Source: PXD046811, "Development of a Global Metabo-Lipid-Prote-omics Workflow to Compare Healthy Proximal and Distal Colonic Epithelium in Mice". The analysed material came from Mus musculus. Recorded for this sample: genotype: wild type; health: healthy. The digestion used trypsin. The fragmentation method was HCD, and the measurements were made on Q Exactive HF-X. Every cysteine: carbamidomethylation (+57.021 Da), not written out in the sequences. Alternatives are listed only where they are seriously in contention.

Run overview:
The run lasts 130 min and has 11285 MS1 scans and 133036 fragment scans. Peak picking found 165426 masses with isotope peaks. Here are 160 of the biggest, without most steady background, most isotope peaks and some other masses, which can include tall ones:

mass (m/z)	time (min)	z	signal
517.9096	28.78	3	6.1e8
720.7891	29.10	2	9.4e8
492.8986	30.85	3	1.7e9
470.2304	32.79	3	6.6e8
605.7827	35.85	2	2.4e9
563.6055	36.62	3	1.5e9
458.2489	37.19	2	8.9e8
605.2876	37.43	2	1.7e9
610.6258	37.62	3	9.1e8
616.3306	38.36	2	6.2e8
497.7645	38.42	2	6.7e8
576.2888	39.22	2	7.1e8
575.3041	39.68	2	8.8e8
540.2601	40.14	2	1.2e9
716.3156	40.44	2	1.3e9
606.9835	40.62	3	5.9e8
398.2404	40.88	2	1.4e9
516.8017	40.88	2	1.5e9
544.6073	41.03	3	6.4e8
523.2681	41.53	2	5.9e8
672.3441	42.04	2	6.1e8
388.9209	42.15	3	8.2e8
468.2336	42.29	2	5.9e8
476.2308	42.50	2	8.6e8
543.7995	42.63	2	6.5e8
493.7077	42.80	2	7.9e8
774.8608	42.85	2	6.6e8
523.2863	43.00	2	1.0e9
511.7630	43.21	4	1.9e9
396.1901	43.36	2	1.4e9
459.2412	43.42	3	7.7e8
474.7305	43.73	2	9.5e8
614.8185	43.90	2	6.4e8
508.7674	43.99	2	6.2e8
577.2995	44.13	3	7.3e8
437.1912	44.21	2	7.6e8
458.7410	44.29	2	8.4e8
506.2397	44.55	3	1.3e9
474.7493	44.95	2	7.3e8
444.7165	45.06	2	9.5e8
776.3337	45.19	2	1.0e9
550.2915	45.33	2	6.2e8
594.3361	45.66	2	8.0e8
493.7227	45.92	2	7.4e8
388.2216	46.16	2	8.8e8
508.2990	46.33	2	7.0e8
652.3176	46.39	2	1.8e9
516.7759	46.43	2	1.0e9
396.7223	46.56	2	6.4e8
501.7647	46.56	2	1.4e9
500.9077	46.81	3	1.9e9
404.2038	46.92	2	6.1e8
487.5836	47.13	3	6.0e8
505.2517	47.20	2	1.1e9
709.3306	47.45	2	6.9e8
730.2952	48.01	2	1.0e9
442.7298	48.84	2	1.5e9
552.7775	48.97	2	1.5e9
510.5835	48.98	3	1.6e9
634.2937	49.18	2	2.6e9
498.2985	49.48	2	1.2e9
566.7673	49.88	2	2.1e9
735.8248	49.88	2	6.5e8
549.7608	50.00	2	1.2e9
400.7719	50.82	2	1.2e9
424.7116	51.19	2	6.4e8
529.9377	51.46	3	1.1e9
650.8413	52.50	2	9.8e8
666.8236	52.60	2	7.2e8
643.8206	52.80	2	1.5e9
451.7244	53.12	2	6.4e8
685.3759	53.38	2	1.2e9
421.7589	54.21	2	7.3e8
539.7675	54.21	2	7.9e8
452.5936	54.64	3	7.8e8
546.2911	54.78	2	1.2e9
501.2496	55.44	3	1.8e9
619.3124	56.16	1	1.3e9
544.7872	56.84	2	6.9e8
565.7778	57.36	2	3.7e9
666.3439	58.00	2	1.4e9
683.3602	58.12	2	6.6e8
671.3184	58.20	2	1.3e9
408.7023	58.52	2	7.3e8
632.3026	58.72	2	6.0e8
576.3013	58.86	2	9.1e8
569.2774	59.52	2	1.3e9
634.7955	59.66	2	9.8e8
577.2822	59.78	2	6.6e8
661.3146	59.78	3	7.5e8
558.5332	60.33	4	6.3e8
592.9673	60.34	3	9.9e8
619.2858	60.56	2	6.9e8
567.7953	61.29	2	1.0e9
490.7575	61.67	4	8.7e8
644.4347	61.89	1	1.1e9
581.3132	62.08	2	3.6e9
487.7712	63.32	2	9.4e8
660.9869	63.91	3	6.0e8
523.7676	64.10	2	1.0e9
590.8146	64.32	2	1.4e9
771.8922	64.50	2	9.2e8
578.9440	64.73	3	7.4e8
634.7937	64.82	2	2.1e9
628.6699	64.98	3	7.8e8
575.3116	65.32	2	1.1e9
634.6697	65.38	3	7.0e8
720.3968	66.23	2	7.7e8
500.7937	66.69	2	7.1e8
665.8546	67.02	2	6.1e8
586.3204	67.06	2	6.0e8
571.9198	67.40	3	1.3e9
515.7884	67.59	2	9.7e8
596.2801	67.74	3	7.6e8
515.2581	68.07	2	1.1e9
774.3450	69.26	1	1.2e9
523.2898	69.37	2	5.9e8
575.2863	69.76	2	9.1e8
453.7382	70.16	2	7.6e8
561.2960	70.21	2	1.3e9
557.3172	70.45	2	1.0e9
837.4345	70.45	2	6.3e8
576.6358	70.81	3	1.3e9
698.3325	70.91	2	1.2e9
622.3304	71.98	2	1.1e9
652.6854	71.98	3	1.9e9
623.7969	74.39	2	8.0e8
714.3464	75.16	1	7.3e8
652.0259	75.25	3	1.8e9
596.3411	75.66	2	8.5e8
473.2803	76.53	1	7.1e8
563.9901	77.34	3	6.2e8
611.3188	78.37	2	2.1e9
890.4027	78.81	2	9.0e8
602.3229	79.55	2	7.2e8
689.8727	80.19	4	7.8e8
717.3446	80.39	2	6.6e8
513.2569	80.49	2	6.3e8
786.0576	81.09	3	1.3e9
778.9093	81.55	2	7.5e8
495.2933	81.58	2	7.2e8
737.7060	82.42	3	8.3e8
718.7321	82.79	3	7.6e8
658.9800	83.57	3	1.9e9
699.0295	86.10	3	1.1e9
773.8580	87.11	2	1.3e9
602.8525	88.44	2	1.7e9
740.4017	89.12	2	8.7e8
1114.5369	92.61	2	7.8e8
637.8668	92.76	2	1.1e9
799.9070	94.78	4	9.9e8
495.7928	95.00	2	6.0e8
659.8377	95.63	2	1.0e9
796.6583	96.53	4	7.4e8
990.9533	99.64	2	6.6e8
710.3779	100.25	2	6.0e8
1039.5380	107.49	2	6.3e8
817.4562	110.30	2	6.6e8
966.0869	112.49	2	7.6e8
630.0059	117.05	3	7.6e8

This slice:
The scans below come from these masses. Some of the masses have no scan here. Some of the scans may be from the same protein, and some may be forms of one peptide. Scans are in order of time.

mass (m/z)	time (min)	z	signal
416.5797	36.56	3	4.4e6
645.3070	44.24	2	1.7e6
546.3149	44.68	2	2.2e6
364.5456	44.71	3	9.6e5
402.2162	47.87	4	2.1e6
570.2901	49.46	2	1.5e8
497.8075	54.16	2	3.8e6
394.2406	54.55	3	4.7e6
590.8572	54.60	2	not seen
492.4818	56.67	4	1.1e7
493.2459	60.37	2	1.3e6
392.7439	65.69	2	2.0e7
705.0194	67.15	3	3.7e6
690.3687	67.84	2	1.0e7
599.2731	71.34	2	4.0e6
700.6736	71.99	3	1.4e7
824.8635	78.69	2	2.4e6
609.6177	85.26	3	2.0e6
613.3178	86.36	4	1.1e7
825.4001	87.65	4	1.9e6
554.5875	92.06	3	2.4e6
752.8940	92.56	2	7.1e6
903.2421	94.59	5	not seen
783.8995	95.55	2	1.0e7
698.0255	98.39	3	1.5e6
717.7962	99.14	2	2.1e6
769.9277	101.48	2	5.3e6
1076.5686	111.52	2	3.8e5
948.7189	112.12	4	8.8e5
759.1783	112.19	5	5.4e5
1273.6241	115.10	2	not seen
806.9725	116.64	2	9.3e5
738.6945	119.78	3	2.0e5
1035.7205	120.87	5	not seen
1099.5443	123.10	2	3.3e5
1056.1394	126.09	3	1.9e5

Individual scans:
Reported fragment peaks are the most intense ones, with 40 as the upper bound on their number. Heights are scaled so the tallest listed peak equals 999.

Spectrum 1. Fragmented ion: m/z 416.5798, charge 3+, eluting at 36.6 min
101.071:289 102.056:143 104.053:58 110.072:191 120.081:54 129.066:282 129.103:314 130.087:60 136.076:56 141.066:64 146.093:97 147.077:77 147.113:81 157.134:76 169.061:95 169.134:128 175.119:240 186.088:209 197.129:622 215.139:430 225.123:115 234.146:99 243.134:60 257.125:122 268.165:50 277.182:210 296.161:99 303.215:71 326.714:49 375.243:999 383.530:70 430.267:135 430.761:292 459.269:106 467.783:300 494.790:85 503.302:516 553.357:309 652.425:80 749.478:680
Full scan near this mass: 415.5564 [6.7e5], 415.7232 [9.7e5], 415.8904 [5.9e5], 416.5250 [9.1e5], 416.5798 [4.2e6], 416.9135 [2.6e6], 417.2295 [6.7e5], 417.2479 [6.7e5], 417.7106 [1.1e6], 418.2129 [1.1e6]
Peak annotations: [(101.071, "immonium Q"), (102.056, "a1"), (110.072, "immonium H"), (129.066, "int. AG"), (169.134, "int. PV-CO"), (175.119, "y1"), (186.088, "int. GQ"), (197.129, "int. PV"), (215.139, "a2"), (225.123, "b2-H2O"), (243.134, "b2"), (257.125, "int. AGQ"), (277.182, "y4++"), (296.161, "b3-H2O"), (303.215, "y2"), (326.714, "y5++"), (375.243, "y6++"), (430.761, "y7-NH3++"), (459.269, "y8-NH3++"), (467.783, "y8++"), (494.790, "y9-NH3++"), (503.302, "y9++"), (553.357, "y4"), (652.425, "y5"), (749.478, "y6")]
First choice: ELAGQPVHLKR
Confidence: 99%
Source protein: Calpain-1 catalytic subunit (Capn1, O35350)

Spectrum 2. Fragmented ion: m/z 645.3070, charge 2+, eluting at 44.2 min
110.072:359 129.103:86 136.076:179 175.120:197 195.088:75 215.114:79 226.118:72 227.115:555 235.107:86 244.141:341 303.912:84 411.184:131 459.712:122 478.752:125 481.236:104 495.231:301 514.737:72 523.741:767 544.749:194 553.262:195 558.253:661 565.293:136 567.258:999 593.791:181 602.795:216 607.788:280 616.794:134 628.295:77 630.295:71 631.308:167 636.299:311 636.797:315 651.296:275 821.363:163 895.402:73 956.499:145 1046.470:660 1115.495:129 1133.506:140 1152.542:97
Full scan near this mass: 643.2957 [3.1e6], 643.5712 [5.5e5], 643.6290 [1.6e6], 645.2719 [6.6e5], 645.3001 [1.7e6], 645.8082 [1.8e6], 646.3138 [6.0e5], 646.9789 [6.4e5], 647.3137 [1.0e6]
Peak annotations: [(136.076, "immonium Y"), (175.120, "y1"), (215.114, "y2-NH3"), (227.115, "b2-NH3"), (244.141, "b2"), (411.184, "b8-NH3++"), (523.741, "y10++"), (558.253, "b11++"), (636.299, "p-H2O++"), (636.797, "p-NH3++"), (821.363, "b8-NH3"), (895.402, "b9"), (1046.470, "y10"), (1115.495, "b11")]
First choice: SRPGGYGYGYGR
Confidence: 50%
Source protein: RNA-binding protein 3 (Rbm3, O89086), if the peptide is right

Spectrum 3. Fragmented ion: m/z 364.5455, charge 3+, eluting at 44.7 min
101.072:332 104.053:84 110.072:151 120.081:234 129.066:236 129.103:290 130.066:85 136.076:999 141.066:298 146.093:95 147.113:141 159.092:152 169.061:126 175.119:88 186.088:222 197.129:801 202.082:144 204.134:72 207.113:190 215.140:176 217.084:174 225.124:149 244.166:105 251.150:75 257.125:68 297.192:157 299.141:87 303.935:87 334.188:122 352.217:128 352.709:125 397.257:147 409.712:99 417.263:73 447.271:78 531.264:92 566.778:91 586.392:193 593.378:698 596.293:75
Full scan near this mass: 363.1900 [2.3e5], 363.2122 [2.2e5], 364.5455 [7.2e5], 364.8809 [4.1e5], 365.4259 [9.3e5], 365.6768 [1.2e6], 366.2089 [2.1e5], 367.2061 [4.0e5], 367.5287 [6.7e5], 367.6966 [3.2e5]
Compared with scan 1, the neutral mass is about 156.10 Da lighter. Shifted by that mass, divided by the ion's charge: scan 1's y2 to 147.113 (y1 here), y4 to 397.257 (y3 here), y6 to 593.378 (y5 here), y6++ to 297.192 (y5++ here).
Peak annotations: [(101.072, "immonium Q"), (110.072, "immonium H"), (129.103, "y1-H2O"), (147.113, "y1"), (215.140, "a2"), (225.124, "b2-H2O"), (257.125, "int. AGQ"), (297.192, "y5++"), (334.188, "int. PVH"), (352.709, "y6-NH3++"), (397.257, "y3"), (447.271, "int. PVHL"), (593.378, "y5")]
First choice: ELAGQPVHLK
Confidence: 90%
Source protein: Calpain-1 catalytic subunit (Capn1, O35350)

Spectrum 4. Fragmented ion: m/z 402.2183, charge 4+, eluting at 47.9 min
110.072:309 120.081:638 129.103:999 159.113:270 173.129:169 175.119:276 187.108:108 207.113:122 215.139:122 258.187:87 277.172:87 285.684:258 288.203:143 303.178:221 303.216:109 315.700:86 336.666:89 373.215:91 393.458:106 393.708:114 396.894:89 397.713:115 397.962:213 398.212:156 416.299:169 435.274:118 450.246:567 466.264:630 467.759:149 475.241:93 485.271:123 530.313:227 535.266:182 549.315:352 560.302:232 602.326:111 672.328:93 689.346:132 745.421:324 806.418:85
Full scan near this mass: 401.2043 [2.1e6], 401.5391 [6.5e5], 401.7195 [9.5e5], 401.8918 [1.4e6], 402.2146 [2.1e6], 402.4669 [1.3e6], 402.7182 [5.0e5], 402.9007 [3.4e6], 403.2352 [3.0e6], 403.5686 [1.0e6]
Peak annotations: [(110.072, "immonium H"), (120.081, "b2-H2O++"), (175.119, "y1"), (288.203, "y2"), (336.666, "y5++"), (397.713, "p-H2O++++"), (397.962, "p-NH3++++"), (398.212, "p-NH3++++ M+1"), (535.266, "y4"), (672.328, "y5")]
First choice: QKLQHWIHSCLR
Confidence: 90%
Source protein: 1-phosphatidylinositol 4,5-bisphosphate phosphodiesterase delta-1 (Plcd1, Q8R3B1)

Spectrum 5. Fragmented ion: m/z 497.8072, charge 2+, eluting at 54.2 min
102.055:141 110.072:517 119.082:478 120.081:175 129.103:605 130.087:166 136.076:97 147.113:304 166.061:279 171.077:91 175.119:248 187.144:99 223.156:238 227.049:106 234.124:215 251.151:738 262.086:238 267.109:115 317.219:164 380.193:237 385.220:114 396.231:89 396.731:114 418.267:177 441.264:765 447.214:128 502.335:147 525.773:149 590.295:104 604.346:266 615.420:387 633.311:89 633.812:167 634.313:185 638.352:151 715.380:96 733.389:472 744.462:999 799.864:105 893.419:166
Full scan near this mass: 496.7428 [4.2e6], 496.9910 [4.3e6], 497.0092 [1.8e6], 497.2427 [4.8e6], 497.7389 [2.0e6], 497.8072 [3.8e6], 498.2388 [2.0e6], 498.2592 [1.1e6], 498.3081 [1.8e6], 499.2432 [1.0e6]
Peak annotations: [(102.055, "immonium E"), (110.072, "immonium H"), (175.119, "y1"), (223.156, "a2"), (251.151, "b2"), (267.109, "int. HE"), (380.193, "b3"), (441.264, "y7++"), (502.335, "y4"), (615.420, "y5"), (744.462, "y6")]
First choice: LHELIITR
Confidence: 99%
Source protein: Calpain-1 catalytic subunit (Capn1, O35350)

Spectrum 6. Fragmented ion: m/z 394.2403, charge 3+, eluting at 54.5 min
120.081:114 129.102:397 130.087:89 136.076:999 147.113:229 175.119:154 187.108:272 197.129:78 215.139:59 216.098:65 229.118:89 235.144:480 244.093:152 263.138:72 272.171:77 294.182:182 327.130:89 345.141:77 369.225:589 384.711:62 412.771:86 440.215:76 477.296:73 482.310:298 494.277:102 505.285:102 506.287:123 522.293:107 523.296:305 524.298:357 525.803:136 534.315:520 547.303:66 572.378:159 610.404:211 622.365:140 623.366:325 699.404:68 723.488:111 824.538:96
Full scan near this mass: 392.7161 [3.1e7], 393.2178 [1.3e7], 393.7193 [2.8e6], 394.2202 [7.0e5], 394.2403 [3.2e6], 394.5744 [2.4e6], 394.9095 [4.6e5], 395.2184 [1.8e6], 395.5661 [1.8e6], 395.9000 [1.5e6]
Peak annotations: [(175.119, "y1"), (272.171, "y2"), (327.130, "int. NET-H2O"), (345.141, "int. NET"), (369.225, "y3"), (412.771, "y7++"), (440.215, "b4-H2O"), (477.296, "y8++"), (482.310, "y4"), (525.803, "y9-NH3++"), (534.315, "y9++"), (610.404, "y5"), (699.404, "b6"), (723.488, "y6"), (824.538, "y7")]
First choice: INETLKLPPR
Confidence: 99%
Source protein: Alpha-parvin (Parva, Q9EPC1)

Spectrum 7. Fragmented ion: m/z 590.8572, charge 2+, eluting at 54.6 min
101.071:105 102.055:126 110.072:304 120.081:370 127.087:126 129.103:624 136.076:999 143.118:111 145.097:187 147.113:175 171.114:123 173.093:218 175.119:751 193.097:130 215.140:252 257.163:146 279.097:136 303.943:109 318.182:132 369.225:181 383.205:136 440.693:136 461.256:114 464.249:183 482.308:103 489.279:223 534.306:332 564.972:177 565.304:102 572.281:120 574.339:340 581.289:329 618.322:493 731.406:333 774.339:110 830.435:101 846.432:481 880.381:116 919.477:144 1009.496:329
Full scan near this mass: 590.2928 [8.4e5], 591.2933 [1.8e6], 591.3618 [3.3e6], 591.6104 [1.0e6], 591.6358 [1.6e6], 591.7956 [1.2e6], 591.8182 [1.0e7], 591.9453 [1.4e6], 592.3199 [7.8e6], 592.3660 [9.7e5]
The same neutral mass as scan 6, at another charge and at about the same time. Shared peaks include that scan's y1, y3, y4 and y9++.
Peak annotations: [(102.055, "immonium E"), (175.119, "y1"), (369.225, "y3"), (482.308, "y4"), (534.306, "y9++")]
First choice: INETLKLPPR
Confidence: 90%
Source protein: Alpha-parvin (Parva, Q9EPC1)

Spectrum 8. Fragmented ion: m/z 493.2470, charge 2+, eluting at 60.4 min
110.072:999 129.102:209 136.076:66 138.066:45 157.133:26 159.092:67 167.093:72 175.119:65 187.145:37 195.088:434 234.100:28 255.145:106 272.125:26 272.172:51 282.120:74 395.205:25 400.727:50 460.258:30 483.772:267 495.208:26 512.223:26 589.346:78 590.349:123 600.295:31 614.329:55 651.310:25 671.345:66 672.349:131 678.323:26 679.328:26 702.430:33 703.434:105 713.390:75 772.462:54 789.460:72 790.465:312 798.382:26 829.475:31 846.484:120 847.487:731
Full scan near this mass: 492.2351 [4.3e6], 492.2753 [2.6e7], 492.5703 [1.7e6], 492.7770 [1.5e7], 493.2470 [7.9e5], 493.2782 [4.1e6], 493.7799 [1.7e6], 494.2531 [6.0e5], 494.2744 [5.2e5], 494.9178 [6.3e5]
Peak annotations: [(129.102, "y1-H2O"), (136.076, "immonium Y"), (187.145, "a2"), (495.208, "y4")]
First choice: LTYLGCMK
Confidence: 60%
Source protein: Rab GTPase-activating protein 1-like (Rabgap1l, A6H6A9), if the peptide is right

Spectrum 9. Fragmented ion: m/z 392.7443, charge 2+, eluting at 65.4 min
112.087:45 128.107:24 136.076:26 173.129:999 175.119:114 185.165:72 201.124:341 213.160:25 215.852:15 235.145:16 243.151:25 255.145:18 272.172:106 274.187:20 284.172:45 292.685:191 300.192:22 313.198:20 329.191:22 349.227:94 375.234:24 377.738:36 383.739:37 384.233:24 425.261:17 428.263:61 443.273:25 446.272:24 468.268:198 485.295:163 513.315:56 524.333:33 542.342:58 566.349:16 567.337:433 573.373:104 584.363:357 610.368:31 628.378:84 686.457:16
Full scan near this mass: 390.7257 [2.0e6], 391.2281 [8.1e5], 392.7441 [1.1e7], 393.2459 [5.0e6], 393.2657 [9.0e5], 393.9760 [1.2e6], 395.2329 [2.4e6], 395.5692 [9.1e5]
Peak annotations: [(112.087, "immonium R-NH3"), (173.129, "a2"), (175.119, "y1"), (185.165, "int. LV-CO"), (201.124, "b2"), (213.160, "int. LV"), (243.151, "y4++"), (255.145, "y2-NH3"), (272.172, "y2"), (284.172, "y5-NH3++"), (292.685, "y5++"), (300.192, "b3"), (313.198, "int. VRG"), (329.191, "y3"), (349.227, "y6++"), (383.739, "p-H2O++"), (384.233, "p-NH3++"), (468.268, "y4-NH3"), (485.295, "y4"), (513.315, "b5"), (567.337, "y5-NH3"), (584.363, "y5"), (610.368, "b6")]
First choice: SLVRGPR
Confidence: 35%
Competing matches: SLVRPGR (prob. 30%); VTVPGRR (prob. 10%)

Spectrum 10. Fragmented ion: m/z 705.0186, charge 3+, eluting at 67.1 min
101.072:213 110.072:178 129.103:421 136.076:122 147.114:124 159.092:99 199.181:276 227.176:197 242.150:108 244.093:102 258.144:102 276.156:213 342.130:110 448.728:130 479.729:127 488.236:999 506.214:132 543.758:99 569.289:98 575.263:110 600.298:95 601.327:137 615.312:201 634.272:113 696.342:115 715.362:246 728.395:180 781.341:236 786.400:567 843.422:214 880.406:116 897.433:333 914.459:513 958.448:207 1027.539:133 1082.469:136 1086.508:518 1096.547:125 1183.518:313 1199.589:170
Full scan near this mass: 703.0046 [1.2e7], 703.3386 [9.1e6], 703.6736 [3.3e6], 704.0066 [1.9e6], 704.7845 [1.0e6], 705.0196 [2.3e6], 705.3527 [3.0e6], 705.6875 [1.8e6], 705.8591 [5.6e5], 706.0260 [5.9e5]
Peak annotations: [(101.072, "immonium Q"), (129.103, "y1-H2O"), (147.114, "y1"), (242.150, "int. QI"), (244.093, "int. DQ"), (258.144, "y2-H2O"), (276.156, "y2"), (342.130, "int. PDE"), (448.728, "y8-H2O++"), (479.729, "b9++"), (488.236, "y4"), (543.758, "b10++"), (600.298, "b11++"), (615.312, "b6"), (715.362, "y6"), (728.395, "b7"), (786.400, "y7"), (843.422, "b8"), (897.433, "y8-NH3"), (914.459, "y8"), (958.448, "b9"), (1027.539, "y9"), (1086.508, "b10"), (1199.589, "b11")]
First choice: KAGTQELDDQIQANLPDEK
Confidence: 99%
Source protein: Calpain-1 catalytic subunit (Capn1, O35350)

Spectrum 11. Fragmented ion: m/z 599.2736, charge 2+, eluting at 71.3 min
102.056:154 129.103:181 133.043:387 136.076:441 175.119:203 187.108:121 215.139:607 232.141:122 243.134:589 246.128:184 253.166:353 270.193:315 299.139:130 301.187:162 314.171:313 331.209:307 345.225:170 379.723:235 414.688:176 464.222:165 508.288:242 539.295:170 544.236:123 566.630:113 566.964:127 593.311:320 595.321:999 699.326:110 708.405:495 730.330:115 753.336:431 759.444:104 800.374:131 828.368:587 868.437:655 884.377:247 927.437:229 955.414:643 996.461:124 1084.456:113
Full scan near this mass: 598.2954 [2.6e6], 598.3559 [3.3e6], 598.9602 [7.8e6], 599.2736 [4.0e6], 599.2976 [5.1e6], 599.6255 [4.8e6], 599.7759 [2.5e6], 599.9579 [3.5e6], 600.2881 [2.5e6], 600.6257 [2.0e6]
Peak annotations: [(102.056, "immonium E"), (133.043, "immonium C(cam)"), (175.119, "y1"), (215.139, "a2"), (243.134, "b2"), (314.171, "b3"), (331.209, "y3"), (753.336, "y6"), (884.377, "y7"), (955.414, "y8"), (1084.456, "y9")]
First choice: LEAMCFDGVR
Confidence: 99%
Source protein: Eukaryotic translation initiation factor 1A (Eif1a, Q60872)

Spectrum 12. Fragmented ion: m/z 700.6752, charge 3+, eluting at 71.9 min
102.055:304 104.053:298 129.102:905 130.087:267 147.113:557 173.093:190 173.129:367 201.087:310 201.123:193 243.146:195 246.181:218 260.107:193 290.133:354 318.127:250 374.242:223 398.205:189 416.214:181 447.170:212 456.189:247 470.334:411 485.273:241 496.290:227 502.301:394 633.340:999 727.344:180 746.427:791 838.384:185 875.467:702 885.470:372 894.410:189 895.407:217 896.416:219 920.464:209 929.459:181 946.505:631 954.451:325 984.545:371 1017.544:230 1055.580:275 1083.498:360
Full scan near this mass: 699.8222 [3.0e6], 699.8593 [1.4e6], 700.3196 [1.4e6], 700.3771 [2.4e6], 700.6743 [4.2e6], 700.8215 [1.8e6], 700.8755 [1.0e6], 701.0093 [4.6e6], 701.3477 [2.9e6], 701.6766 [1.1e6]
Peak annotations: [(102.055, "immonium E"), (104.053, "immonium M"), (129.102, "y1-H2O"), (130.087, "y1-NH3"), (147.113, "y1"), (173.093, "int. EA-CO"), (201.087, "int. EA"), (243.146, "b2"), (246.181, "y2"), (260.107, "int. MQ"), (374.242, "y3"), (485.273, "y4-NH3"), (496.290, "b5"), (502.301, "y4"), (633.340, "y5"), (746.427, "y6"), (875.467, "y7"), (946.505, "y8"), (1017.544, "y9")]
First choice: KNPGVGNGDDEAAELMQQVK
Confidence: 99%
Source protein: Microtubule-associated protein RP/EB family member 1 (Mapre1, Q61166)

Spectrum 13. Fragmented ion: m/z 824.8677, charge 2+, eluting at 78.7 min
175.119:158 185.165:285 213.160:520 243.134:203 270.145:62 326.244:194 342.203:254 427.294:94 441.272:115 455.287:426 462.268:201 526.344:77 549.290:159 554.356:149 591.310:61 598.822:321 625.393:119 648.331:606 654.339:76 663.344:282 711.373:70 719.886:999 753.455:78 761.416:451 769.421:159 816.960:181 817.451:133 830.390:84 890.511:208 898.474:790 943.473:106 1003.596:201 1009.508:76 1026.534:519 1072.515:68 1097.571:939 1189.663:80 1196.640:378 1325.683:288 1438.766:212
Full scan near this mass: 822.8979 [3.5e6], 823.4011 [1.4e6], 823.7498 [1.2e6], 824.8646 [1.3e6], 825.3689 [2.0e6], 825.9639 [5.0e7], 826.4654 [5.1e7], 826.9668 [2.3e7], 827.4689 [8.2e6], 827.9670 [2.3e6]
Peak annotations: nothing assigned
First choice: no confident match

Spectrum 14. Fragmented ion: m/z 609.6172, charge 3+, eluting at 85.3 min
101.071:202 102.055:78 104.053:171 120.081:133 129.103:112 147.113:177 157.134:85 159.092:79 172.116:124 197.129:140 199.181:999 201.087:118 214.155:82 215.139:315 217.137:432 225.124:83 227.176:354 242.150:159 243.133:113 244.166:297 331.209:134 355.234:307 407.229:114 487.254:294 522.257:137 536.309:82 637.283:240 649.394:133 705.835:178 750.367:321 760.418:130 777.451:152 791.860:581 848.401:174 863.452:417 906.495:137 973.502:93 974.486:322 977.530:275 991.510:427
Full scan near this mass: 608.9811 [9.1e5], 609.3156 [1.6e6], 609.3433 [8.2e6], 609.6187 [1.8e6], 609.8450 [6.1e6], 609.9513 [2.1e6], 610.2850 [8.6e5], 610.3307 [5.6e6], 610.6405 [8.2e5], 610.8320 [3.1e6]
Peak annotations: [(102.055, "immonium E"), (104.053, "immonium M"), (120.081, "immonium F"), (217.137, "a2"), (331.209, "y3"), (705.835, "y12++"), (791.860, "y14++"), (848.401, "y15++")]
First choice: MLGN(+0.98)GRLEAMCFDGVR
Confidence: 60%
Source protein: Eukaryotic translation initiation factor 1A (Eif1a, Q60872), if the peptide is right

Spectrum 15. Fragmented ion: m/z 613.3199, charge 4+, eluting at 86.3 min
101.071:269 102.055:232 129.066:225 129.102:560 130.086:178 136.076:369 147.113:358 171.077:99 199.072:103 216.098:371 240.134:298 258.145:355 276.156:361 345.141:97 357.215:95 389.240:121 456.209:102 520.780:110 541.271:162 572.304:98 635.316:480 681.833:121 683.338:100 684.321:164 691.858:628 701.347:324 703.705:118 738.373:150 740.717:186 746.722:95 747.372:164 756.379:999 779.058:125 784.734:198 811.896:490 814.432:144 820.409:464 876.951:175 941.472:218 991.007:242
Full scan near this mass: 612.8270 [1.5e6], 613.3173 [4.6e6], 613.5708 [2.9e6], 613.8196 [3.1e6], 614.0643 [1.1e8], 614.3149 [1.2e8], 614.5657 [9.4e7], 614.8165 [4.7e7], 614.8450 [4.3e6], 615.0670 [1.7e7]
Peak annotations: nothing assigned
First choice: unassigned

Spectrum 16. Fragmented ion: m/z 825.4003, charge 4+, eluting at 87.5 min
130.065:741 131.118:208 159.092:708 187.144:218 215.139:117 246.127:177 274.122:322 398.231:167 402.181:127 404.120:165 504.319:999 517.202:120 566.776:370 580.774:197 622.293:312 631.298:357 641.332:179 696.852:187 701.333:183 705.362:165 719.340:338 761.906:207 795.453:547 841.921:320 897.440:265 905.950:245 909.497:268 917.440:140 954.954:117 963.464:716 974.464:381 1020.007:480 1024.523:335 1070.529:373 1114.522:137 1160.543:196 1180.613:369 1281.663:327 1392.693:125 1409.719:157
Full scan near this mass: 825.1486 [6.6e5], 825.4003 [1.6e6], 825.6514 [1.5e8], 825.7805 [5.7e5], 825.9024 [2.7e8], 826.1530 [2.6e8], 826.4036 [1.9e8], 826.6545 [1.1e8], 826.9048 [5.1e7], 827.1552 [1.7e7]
Peak annotations: nothing assigned
First choice: no reliable match

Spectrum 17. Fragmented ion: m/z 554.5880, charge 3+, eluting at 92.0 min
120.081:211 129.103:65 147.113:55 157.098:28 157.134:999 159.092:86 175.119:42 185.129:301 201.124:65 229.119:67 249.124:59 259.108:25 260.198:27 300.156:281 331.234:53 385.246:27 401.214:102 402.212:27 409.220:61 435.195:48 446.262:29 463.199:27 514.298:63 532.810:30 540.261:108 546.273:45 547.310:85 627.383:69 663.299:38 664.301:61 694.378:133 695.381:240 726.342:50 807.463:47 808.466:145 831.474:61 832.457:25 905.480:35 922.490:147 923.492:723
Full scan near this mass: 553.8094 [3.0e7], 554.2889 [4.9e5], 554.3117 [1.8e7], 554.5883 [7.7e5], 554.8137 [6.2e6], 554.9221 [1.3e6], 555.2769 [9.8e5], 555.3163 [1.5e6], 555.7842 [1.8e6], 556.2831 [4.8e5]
Peak annotations: [(120.081, "immonium F"), (159.092, "immonium W"), (175.119, "y1"), (409.220, "y3"), (540.261, "y4"), (726.342, "y5")]
First choice: VKMEDGEFWMSFR
Confidence: 90%
Source protein: Calpain-1 catalytic subunit (Capn1, O35350)
Probable co-eluting peptide: AIDLFTDAIK [z=2] - y1 147.113, b2 185.129, y2 260.198, b3 300.156, y3 331.234, y4 446.262, y5 547.310, y6 694.378, y7 807.463, y8 922.490

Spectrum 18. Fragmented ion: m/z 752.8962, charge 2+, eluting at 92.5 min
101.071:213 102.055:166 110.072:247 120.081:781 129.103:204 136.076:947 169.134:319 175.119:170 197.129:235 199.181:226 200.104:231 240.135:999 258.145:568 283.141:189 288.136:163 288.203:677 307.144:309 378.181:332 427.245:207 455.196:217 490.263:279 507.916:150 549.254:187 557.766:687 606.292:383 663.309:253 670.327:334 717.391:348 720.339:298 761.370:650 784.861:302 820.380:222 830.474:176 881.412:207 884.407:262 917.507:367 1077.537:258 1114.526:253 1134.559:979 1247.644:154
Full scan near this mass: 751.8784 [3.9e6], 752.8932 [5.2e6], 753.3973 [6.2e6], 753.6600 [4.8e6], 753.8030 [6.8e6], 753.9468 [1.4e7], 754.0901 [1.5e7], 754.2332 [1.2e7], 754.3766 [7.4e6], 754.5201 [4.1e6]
Peak annotations: [(175.119, "y1"), (240.135, "b3-H2O"), (258.145, "b3"), (288.203, "y2"), (490.263, "y4"), (717.391, "y6"), (830.474, "y7"), (917.507, "y8"), (1077.537, "y9"), (1134.559, "y10"), (1247.644, "y11")]
First choice: GSLLGCSINISDIR
Confidence: 99%
Source protein: Calpain-1 catalytic subunit (Capn1, O35350)

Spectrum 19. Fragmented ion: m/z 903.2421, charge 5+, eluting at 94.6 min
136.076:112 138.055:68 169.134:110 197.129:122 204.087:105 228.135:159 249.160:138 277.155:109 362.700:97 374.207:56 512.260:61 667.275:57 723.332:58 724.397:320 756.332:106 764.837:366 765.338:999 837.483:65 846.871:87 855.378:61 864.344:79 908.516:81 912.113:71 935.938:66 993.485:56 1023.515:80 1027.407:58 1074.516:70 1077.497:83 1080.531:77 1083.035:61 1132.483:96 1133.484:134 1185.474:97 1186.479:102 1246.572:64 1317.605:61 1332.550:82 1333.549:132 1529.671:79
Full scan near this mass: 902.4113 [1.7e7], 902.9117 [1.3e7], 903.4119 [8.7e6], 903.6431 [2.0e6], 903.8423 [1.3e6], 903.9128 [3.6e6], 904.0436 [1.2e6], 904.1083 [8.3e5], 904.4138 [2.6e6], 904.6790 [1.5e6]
Peak annotations: [(136.076, "immonium Y"), (512.260, "y9++"), (1023.515, "y9"), (1080.531, "y10"), (1317.605, "y24-H2O++")]
First choice: RVYQDM(+15.99)NQPLSHYLVSSSHN(-17.03)TYLLEDQLTGPSSTEAYIR
Confidence: 10%
Competing matches: RVYQDM(+15.99)N(-17.03)QPLSHYLVSSSHNTYLLEDQLTGPSSTEAYIR (prob. 5%); RVYQDM(+15.99)NQPLSHYLVSSSHNTYLLEDQ(-17.03)LTGPSSTEAYIR (prob. 5%); RVYQ(-17.03)DM(+15.99)NQPLSHYLVSSSHNTYLLEDQLTGPSSTEAYIR (prob. 5%)
Source protein: 1-phosphatidylinositol 4,5-bisphosphate phosphodiesterase delta-1 (Plcd1, Q8R3B1), if the peptide is right

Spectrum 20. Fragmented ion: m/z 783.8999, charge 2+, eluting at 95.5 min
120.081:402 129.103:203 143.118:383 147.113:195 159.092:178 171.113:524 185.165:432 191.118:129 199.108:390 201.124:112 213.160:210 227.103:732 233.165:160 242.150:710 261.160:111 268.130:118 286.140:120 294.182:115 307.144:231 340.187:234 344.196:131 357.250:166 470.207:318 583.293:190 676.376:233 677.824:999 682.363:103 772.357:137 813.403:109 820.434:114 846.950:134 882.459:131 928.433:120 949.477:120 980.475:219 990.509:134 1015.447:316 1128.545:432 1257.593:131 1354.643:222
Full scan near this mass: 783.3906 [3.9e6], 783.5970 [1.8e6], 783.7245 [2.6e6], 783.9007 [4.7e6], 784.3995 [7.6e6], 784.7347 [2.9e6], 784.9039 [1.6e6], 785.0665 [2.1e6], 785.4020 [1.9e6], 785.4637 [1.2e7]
Peak annotations: [(129.103, "y1-H2O"), (147.113, "y1"), (185.165, "a2"), (213.160, "b2"), (307.144, "y2"), (340.187, "int. PEL"), (470.207, "y3"), (583.293, "y4"), (677.824, "y11++"), (682.363, "y5"), (813.403, "y6"), (928.433, "y7"), (1128.545, "y9"), (1257.593, "y10"), (1354.643, "y11")]
First choice: LVPELSDMVIYCK
Confidence: 99%
Source protein: 1-phosphatidylinositol 4,5-bisphosphate phosphodiesterase delta-1 (Plcd1, Q8R3B1)

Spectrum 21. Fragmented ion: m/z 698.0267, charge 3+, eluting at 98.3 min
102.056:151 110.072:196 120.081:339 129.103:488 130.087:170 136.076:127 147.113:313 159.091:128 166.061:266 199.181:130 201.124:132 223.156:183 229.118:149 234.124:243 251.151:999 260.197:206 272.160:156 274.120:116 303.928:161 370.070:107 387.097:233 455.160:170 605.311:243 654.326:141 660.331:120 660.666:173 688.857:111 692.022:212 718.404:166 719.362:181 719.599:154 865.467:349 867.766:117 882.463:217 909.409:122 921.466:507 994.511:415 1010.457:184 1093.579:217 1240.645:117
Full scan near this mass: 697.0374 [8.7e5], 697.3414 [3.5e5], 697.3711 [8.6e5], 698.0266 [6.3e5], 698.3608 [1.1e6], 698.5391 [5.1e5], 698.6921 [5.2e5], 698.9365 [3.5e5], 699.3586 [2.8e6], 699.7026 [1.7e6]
Peak annotations: [(102.056, "immonium E"), (110.072, "immonium H"), (120.081, "immonium F"), (129.103, "y1-H2O"), (130.087, "y1-NH3"), (147.113, "y1"), (201.124, "int. VE-CO"), (223.156, "a2"), (229.118, "int. VE"), (251.151, "b2"), (260.197, "y2"), (605.311, "y5"), (660.331, "y17+++"), (660.666, "y17+++ M+1"), (692.022, "p-H2O+++"), (718.404, "y6"), (865.467, "y7"), (921.466, "y16++"), (994.511, "y8"), (1093.579, "y9"), (1240.645, "y10")]
First choice: LHTEGDKAFVEFLTDEIK
Confidence: 99%
Source protein: Complement component 1 Q subcomponent-binding protein, mitochondrial (C1qbp, O35658)

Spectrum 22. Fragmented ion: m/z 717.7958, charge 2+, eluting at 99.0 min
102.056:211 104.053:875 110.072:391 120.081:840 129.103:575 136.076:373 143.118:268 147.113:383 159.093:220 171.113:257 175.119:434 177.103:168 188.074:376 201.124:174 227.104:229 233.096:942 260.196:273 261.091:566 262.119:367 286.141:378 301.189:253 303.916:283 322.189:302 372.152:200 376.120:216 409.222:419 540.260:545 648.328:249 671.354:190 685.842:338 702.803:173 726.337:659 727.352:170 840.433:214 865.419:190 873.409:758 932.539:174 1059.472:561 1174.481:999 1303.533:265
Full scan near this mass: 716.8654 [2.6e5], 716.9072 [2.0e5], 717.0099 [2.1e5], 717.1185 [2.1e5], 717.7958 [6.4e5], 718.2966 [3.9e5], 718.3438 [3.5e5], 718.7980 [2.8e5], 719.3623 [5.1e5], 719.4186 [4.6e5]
Relative to scan 17, this peptide measures about 227.17 Da lighter. Shared peaks include scan 17's y1, y3, y4 and y5.
Peak annotations: [(102.056, "immonium E"), (104.053, "immonium M"), (120.081, "immonium F"), (159.093, "immonium W"), (175.119, "y1"), (233.096, "a2"), (261.091, "b2"), (322.189, "y2"), (376.120, "b3"), (409.222, "y3"), (540.260, "y4"), (726.337, "y5"), (873.409, "y6"), (1059.472, "y8"), (1174.481, "y9"), (1303.533, "y10")]
First choice: MEDGEFWMSFR
Confidence: 99%
Source protein: Calpain-1 catalytic subunit (Capn1, O35350)

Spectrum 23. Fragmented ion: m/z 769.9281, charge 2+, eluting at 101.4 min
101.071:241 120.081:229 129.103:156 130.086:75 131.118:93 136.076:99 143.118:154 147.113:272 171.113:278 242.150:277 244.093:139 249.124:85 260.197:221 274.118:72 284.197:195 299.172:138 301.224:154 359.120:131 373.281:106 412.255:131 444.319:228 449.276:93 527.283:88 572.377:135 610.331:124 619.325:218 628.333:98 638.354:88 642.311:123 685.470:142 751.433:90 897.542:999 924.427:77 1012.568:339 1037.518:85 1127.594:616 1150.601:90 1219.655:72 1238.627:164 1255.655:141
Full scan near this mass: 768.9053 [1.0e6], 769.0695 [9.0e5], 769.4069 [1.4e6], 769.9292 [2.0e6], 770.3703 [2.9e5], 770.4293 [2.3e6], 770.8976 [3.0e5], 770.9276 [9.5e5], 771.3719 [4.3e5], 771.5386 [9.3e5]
Peak annotations: [(101.071, "immonium Q"), (129.103, "y1-H2O"), (130.086, "y1-NH3"), (143.118, "a2"), (147.113, "y1"), (171.113, "b2"), (242.150, "int. LQ"), (244.093, "int. QD"), (260.197, "y2"), (284.197, "b3"), (299.172, "int. GLQ"), (359.120, "int. QDD"), (373.281, "y3"), (412.255, "b4"), (444.319, "y4"), (449.276, "y8++"), (527.283, "b5"), (572.377, "y5"), (619.325, "y11-H2O++"), (628.333, "y11++"), (638.354, "int. PDLQAL"), (642.311, "b6"), (897.542, "y8"), (1012.568, "y9"), (1127.594, "y10"), (1238.627, "y11-NH3"), (1255.655, "y11")]
First choice: LGLQDDPDLQALLK
Confidence: 99%
Source protein: a variant or close relative of 1-phosphatidylinositol 4,5-bisphosphate phosphodiesterase delta-1 (Plcd1, Q8R3B1)

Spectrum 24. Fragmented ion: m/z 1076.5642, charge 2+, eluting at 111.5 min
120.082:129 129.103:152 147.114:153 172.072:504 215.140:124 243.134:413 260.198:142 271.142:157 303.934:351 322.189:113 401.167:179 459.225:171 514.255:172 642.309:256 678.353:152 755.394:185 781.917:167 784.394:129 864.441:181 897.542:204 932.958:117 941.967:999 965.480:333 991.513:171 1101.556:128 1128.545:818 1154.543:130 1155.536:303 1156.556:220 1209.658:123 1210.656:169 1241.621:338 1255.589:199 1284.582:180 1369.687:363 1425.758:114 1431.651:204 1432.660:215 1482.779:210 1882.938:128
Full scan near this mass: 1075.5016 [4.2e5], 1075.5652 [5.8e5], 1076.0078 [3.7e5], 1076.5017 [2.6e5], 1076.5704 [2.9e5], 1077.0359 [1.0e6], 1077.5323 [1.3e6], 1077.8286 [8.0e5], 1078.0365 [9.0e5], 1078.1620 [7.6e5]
Peak annotations: [(120.082, "immonium F"), (129.103, "y1-H2O"), (147.114, "y1"), (260.198, "y2"), (459.225, "b4-H2O"), (781.917, "y14++"), (784.394, "b7"), (897.542, "y8"), (1255.589, "b11"), (1425.758, "y13")]
First choice: DFLTLHGLQDDPDLQALLK
Confidence: 90%
Source protein: 1-phosphatidylinositol 4,5-bisphosphate phosphodiesterase delta-1 (Plcd1, Q8R3B1)
Probable co-eluting peptide: GNVPSSELQIYTWMDATLK [z=2] - b2 172.072, b3 271.142, y6 678.353, y8 965.480, y9 1128.545, y10 1241.621, y11 1369.687, y16 1882.938

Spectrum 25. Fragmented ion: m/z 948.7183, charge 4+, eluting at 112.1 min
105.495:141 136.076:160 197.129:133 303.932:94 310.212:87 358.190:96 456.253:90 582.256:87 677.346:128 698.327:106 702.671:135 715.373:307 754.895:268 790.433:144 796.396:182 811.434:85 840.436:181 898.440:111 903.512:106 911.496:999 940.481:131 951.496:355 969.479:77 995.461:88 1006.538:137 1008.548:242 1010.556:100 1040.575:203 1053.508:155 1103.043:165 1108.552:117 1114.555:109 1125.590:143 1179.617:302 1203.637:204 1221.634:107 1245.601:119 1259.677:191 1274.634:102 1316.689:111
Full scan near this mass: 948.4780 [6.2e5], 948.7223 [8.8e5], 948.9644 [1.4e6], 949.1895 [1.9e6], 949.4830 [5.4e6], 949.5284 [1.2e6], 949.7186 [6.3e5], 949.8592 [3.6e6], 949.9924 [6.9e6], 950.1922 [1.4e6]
Peak annotations: [(136.076, "immonium Y"), (702.671, "b18+++"), (951.496, "y8"), (1053.508, "b18++"), (1103.043, "b19++"), (1114.555, "y9"), (1245.601, "y10")]
First choice: ELEKDLIDRHGEEVTPEDVLSAAMYPDVFAQFK
Confidence: 60%
Source protein: Pyruvate carboxylase, mitochondrial (Pc, Q05920), if the peptide is right

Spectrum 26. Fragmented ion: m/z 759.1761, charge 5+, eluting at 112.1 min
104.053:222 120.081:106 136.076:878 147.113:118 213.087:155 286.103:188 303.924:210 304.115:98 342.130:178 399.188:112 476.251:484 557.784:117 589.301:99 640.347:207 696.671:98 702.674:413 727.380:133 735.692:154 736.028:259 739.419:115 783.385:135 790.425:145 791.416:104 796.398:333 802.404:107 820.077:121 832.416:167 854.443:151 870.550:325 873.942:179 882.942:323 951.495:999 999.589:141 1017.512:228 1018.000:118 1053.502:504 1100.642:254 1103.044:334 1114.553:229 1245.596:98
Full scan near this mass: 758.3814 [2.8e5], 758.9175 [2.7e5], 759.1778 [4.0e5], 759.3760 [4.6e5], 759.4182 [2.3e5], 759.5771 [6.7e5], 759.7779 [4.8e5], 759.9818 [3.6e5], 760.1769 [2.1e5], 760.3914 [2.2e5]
Peak annotations: [(104.053, "immonium M"), (120.081, "immonium F"), (136.076, "immonium Y"), (147.113, "y1"), (213.087, "int. PD"), (342.130, "int. PED"), (476.251, "y8++"), (557.784, "y9++"), (640.347, "y5"), (702.674, "b18+++"), (735.692, "b19+++"), (736.028, "b19+++ M+1"), (739.419, "y6"), (802.404, "b21+++"), (832.416, "b14++"), (854.443, "y7"), (873.942, "b15-H2O++"), (882.942, "b15++"), (951.495, "y8"), (1053.502, "b18++"), (1103.044, "b19++"), (1114.553, "y9"), (1245.596, "y10")]
First choice: ELEKDLIDRHGEEVTPEDVLSAAMYPDVFAQFK
Confidence: 90%
Source protein: Pyruvate carboxylase, mitochondrial (Pc, Q05920)

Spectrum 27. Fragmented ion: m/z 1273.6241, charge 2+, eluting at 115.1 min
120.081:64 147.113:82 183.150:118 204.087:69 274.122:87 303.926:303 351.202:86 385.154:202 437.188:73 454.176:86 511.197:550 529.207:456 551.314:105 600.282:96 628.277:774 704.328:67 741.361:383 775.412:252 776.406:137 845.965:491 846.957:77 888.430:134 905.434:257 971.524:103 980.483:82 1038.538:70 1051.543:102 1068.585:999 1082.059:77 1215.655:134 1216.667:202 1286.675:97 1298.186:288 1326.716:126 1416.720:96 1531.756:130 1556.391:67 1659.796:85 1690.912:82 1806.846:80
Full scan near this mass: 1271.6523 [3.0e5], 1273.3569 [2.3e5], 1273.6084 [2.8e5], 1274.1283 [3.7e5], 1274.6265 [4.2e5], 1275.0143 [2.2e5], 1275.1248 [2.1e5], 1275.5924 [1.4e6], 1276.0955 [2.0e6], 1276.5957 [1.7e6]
Peak annotations: [(120.081, "immonium F"), (147.113, "y1"), (274.122, "b2"), (351.202, "y3"), (385.154, "b3"), (454.176, "b4-H2O"), (511.197, "b5-H2O"), (529.207, "b5"), (551.314, "y5"), (600.282, "a6"), (628.277, "b6"), (741.361, "b7"), (775.412, "y7"), (888.430, "b8"), (971.524, "y9"), (1068.585, "y10"), (1215.655, "y11")]
First choice: CLQ(-17.03)SGVLFQDEAFPPVSHSLGFK
Confidence: 75%
Source protein: Calpain-1 catalytic subunit (Capn1, O35350), if the peptide is right

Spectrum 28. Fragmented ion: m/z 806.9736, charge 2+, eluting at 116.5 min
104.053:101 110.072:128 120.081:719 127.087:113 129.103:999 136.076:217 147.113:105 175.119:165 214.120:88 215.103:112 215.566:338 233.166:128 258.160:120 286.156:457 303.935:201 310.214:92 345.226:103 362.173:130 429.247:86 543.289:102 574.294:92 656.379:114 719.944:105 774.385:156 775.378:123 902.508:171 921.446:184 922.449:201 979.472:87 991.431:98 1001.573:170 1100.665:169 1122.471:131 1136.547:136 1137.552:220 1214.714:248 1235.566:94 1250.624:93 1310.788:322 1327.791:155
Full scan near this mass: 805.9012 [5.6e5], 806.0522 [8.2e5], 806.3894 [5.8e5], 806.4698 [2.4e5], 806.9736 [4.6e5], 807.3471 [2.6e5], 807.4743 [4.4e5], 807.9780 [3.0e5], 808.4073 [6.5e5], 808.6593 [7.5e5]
Peak annotations: [(175.119, "y1"), (258.160, "a2"), (286.156, "b2"), (345.226, "y3"), (1100.665, "y10"), (1214.714, "y11"), (1327.791, "y12")]
First choice: VWINTSDIILIGLR
Confidence: 90%
Source protein: Eukaryotic translation initiation factor 1A (Eif1a, Q60872)

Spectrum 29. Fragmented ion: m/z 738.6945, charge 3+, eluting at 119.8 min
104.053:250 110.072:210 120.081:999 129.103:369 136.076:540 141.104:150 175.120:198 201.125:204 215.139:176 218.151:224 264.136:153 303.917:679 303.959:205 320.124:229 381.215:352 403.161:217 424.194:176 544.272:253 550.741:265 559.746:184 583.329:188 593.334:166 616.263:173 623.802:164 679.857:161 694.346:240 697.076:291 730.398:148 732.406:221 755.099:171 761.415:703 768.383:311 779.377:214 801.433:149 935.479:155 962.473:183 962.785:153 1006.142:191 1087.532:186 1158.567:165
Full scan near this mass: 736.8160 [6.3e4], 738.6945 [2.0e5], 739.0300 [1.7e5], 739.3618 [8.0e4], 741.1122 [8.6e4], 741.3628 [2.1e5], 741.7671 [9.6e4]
Peak annotations: [(104.053, "immonium M"), (110.072, "immonium H"), (120.081, "immonium F"), (136.076, "immonium Y"), (175.120, "y1"), (320.124, "b3"), (544.272, "y10++"), (583.329, "y5"), (679.857, "y13++"), (730.398, "y6"), (801.433, "y7"), (1087.532, "y10"), (1158.567, "y11")]
First choice: DGFLM(+15.99)YLLSADGNAFSLAHR
Confidence: 90%
Source protein: 1-phosphatidylinositol 4,5-bisphosphate phosphodiesterase delta-1 (Plcd1, Q8R3B1)

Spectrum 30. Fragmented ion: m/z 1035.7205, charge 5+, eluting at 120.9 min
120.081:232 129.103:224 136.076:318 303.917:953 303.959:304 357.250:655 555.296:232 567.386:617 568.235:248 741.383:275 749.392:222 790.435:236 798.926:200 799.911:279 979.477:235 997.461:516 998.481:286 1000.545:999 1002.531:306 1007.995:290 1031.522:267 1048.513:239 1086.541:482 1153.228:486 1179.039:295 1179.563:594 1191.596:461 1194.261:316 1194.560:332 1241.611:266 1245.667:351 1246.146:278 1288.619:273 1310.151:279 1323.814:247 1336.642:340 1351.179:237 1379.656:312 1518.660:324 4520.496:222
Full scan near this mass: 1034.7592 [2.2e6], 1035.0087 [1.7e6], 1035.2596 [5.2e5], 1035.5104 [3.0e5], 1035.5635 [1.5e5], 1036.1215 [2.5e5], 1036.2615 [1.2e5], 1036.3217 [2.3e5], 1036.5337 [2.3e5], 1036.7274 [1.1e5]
Peak annotations: nothing assigned
First choice: unidentified

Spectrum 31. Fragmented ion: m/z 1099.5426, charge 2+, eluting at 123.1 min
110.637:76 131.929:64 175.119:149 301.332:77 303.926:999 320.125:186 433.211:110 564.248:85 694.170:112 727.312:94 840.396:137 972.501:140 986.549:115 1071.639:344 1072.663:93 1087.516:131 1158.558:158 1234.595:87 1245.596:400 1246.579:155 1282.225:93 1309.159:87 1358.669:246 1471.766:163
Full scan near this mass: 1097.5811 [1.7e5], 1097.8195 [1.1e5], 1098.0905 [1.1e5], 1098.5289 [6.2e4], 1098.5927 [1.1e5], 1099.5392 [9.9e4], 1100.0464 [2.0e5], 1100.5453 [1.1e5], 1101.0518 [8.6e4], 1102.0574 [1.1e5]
Compared with scan 29, the neutral mass is about 15.99 Da lighter. Shared peaks include that scan's b3, y1, y10 and y11.
Peak annotations: [(175.119, "y1"), (320.125, "b3"), (433.211, "b4"), (564.248, "b5"), (727.312, "b6"), (840.396, "b7"), (972.501, "y9"), (1087.516, "y10"), (1158.558, "y11"), (1245.596, "y12"), (1358.669, "y13"), (1471.766, "y14")]
First choice: DGFLMYLLSADGNAFSLAHR
Confidence: 99%
Source protein: 1-phosphatidylinositol 4,5-bisphosphate phosphodiesterase delta-1 (Plcd1, Q8R3B1)

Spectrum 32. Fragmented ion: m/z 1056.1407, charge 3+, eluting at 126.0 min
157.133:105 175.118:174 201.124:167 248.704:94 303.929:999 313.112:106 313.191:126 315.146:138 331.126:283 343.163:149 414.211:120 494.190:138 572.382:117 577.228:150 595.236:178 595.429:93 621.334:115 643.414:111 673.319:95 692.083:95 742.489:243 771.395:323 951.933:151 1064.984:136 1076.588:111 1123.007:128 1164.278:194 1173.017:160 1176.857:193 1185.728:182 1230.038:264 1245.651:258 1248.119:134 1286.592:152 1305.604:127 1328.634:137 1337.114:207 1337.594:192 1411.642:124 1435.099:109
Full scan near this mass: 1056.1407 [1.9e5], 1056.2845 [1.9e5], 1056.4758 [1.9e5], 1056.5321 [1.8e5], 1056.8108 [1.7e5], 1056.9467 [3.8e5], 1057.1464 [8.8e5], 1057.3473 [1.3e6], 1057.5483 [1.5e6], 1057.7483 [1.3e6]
Peak annotations: [(175.118, "y1"), (313.112, "b3-H2O"), (331.126, "b3"), (494.190, "b4"), (577.228, "b5-H2O"), (595.236, "b5"), (621.334, "y5"), (1064.984, "y17++"), (1173.017, "y19++"), (1230.038, "y20++"), (1286.592, "y21++"), (1337.114, "y22++"), (1411.642, "y11")]
First choice: DTNYTLNTDSLDW(+31.99)ALYDHLM(+15.99)DFLADR
Confidence: 35%
Source protein: Complement component 1 Q subcomponent-binding protein, mitochondrial (C1qbp, O35658), if the peptide is right

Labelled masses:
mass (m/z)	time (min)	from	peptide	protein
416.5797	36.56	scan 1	ELAGQPVHLKR	Capn1
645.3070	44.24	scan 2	SRPGGYGYGYGR (uncertain)	Rbm3, if the peptide is right
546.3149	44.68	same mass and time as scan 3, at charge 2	ELAGQPVHLK	Capn1
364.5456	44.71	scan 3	ELAGQPVHLK	Capn1
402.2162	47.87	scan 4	QKLQHWIHSCLR	Plcd1
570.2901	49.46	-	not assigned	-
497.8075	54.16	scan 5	LHELIITR	Capn1
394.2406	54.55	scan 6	INETLKLPPR	Parva
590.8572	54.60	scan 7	INETLKLPPR	Parva
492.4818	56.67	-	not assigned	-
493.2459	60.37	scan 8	LTYLGCMK (uncertain)	Rabgap1l, if the peptide is right
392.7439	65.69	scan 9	SLVRGPR (only a guess)	-
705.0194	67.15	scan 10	KAGTQELDDQIQANLPDEK	Capn1
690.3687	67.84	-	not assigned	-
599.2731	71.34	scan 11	LEAMCFDGVR	Eif1a
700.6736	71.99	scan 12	KNPGVGNGDDEAAELMQQVK	Mapre1
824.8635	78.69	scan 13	not assigned	-
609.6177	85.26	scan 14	MLGN(+0.98)GRLEAMCFDGVR (uncertain)	Eif1a, if the peptide is right
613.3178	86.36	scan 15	not assigned	-
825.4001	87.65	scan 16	not assigned	-
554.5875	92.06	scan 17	VKMEDGEFWMSFR	Capn1
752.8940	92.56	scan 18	GSLLGCSINISDIR	Capn1
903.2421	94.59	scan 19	RVYQDM(+15.99)NQPLSHYLVSSSHN(-17.03)TYLLEDQLTGPSSTEAYIR (only a guess)	Plcd1, if the peptide is right
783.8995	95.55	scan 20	LVPELSDMVIYCK	Plcd1
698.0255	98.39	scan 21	LHTEGDKAFVEFLTDEIK	C1qbp
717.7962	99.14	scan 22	MEDGEFWMSFR	Capn1
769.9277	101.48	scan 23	LGLQDDPDLQALLK	a variant or close relative of Plcd1
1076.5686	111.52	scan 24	DFLTLHGLQDDPDLQALLK	Plcd1
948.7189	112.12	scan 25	ELEKDLIDRHGEEVTPEDVLSAAMYPDVFAQFK (uncertain)	Pc, if the peptide is right
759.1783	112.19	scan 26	ELEKDLIDRHGEEVTPEDVLSAAMYPDVFAQFK	Pc
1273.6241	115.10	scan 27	CLQ(-17.03)SGVLFQDEAFPPVSHSLGFK (uncertain)	Capn1, if the peptide is right
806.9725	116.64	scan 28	VWINTSDIILIGLR	Eif1a
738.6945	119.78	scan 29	DGFLM(+15.99)YLLSADGNAFSLAHR	Plcd1
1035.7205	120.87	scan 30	not assigned	-
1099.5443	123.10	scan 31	DGFLMYLLSADGNAFSLAHR	Plcd1
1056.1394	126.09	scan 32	DTNYTLNTDSLDW(+31.99)ALYDHLM(+15.99)DFLADR (only a guess)	C1qbp, if the peptide is right

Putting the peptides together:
- Scans 1, 3, 5, 10, 17, 18 and 22: 7 peptides of Calpain-1 catalytic subunit (Capn1, O35350). These scans cover residues 245-258, 327-339, 451-461, 517-535 and 654-661 of its 713 residues. Scan 27 may belong here too.
- Scans 4, 20, 23, 24, 29 and 31: 5 peptides of 1-phosphatidylinositol 4,5-bisphosphate phosphodiesterase delta-1 (Plcd1, Q8R3B1) or of its close relatives. Scan 19 may belong here too.
- Scans 11 and 28: 2 peptides of Eukaryotic translation initiation factor 1A (Eif1a, Q60872). These scans cover residues 47-56 and 69-82 of its 144 residues. Scan 14 may belong here too.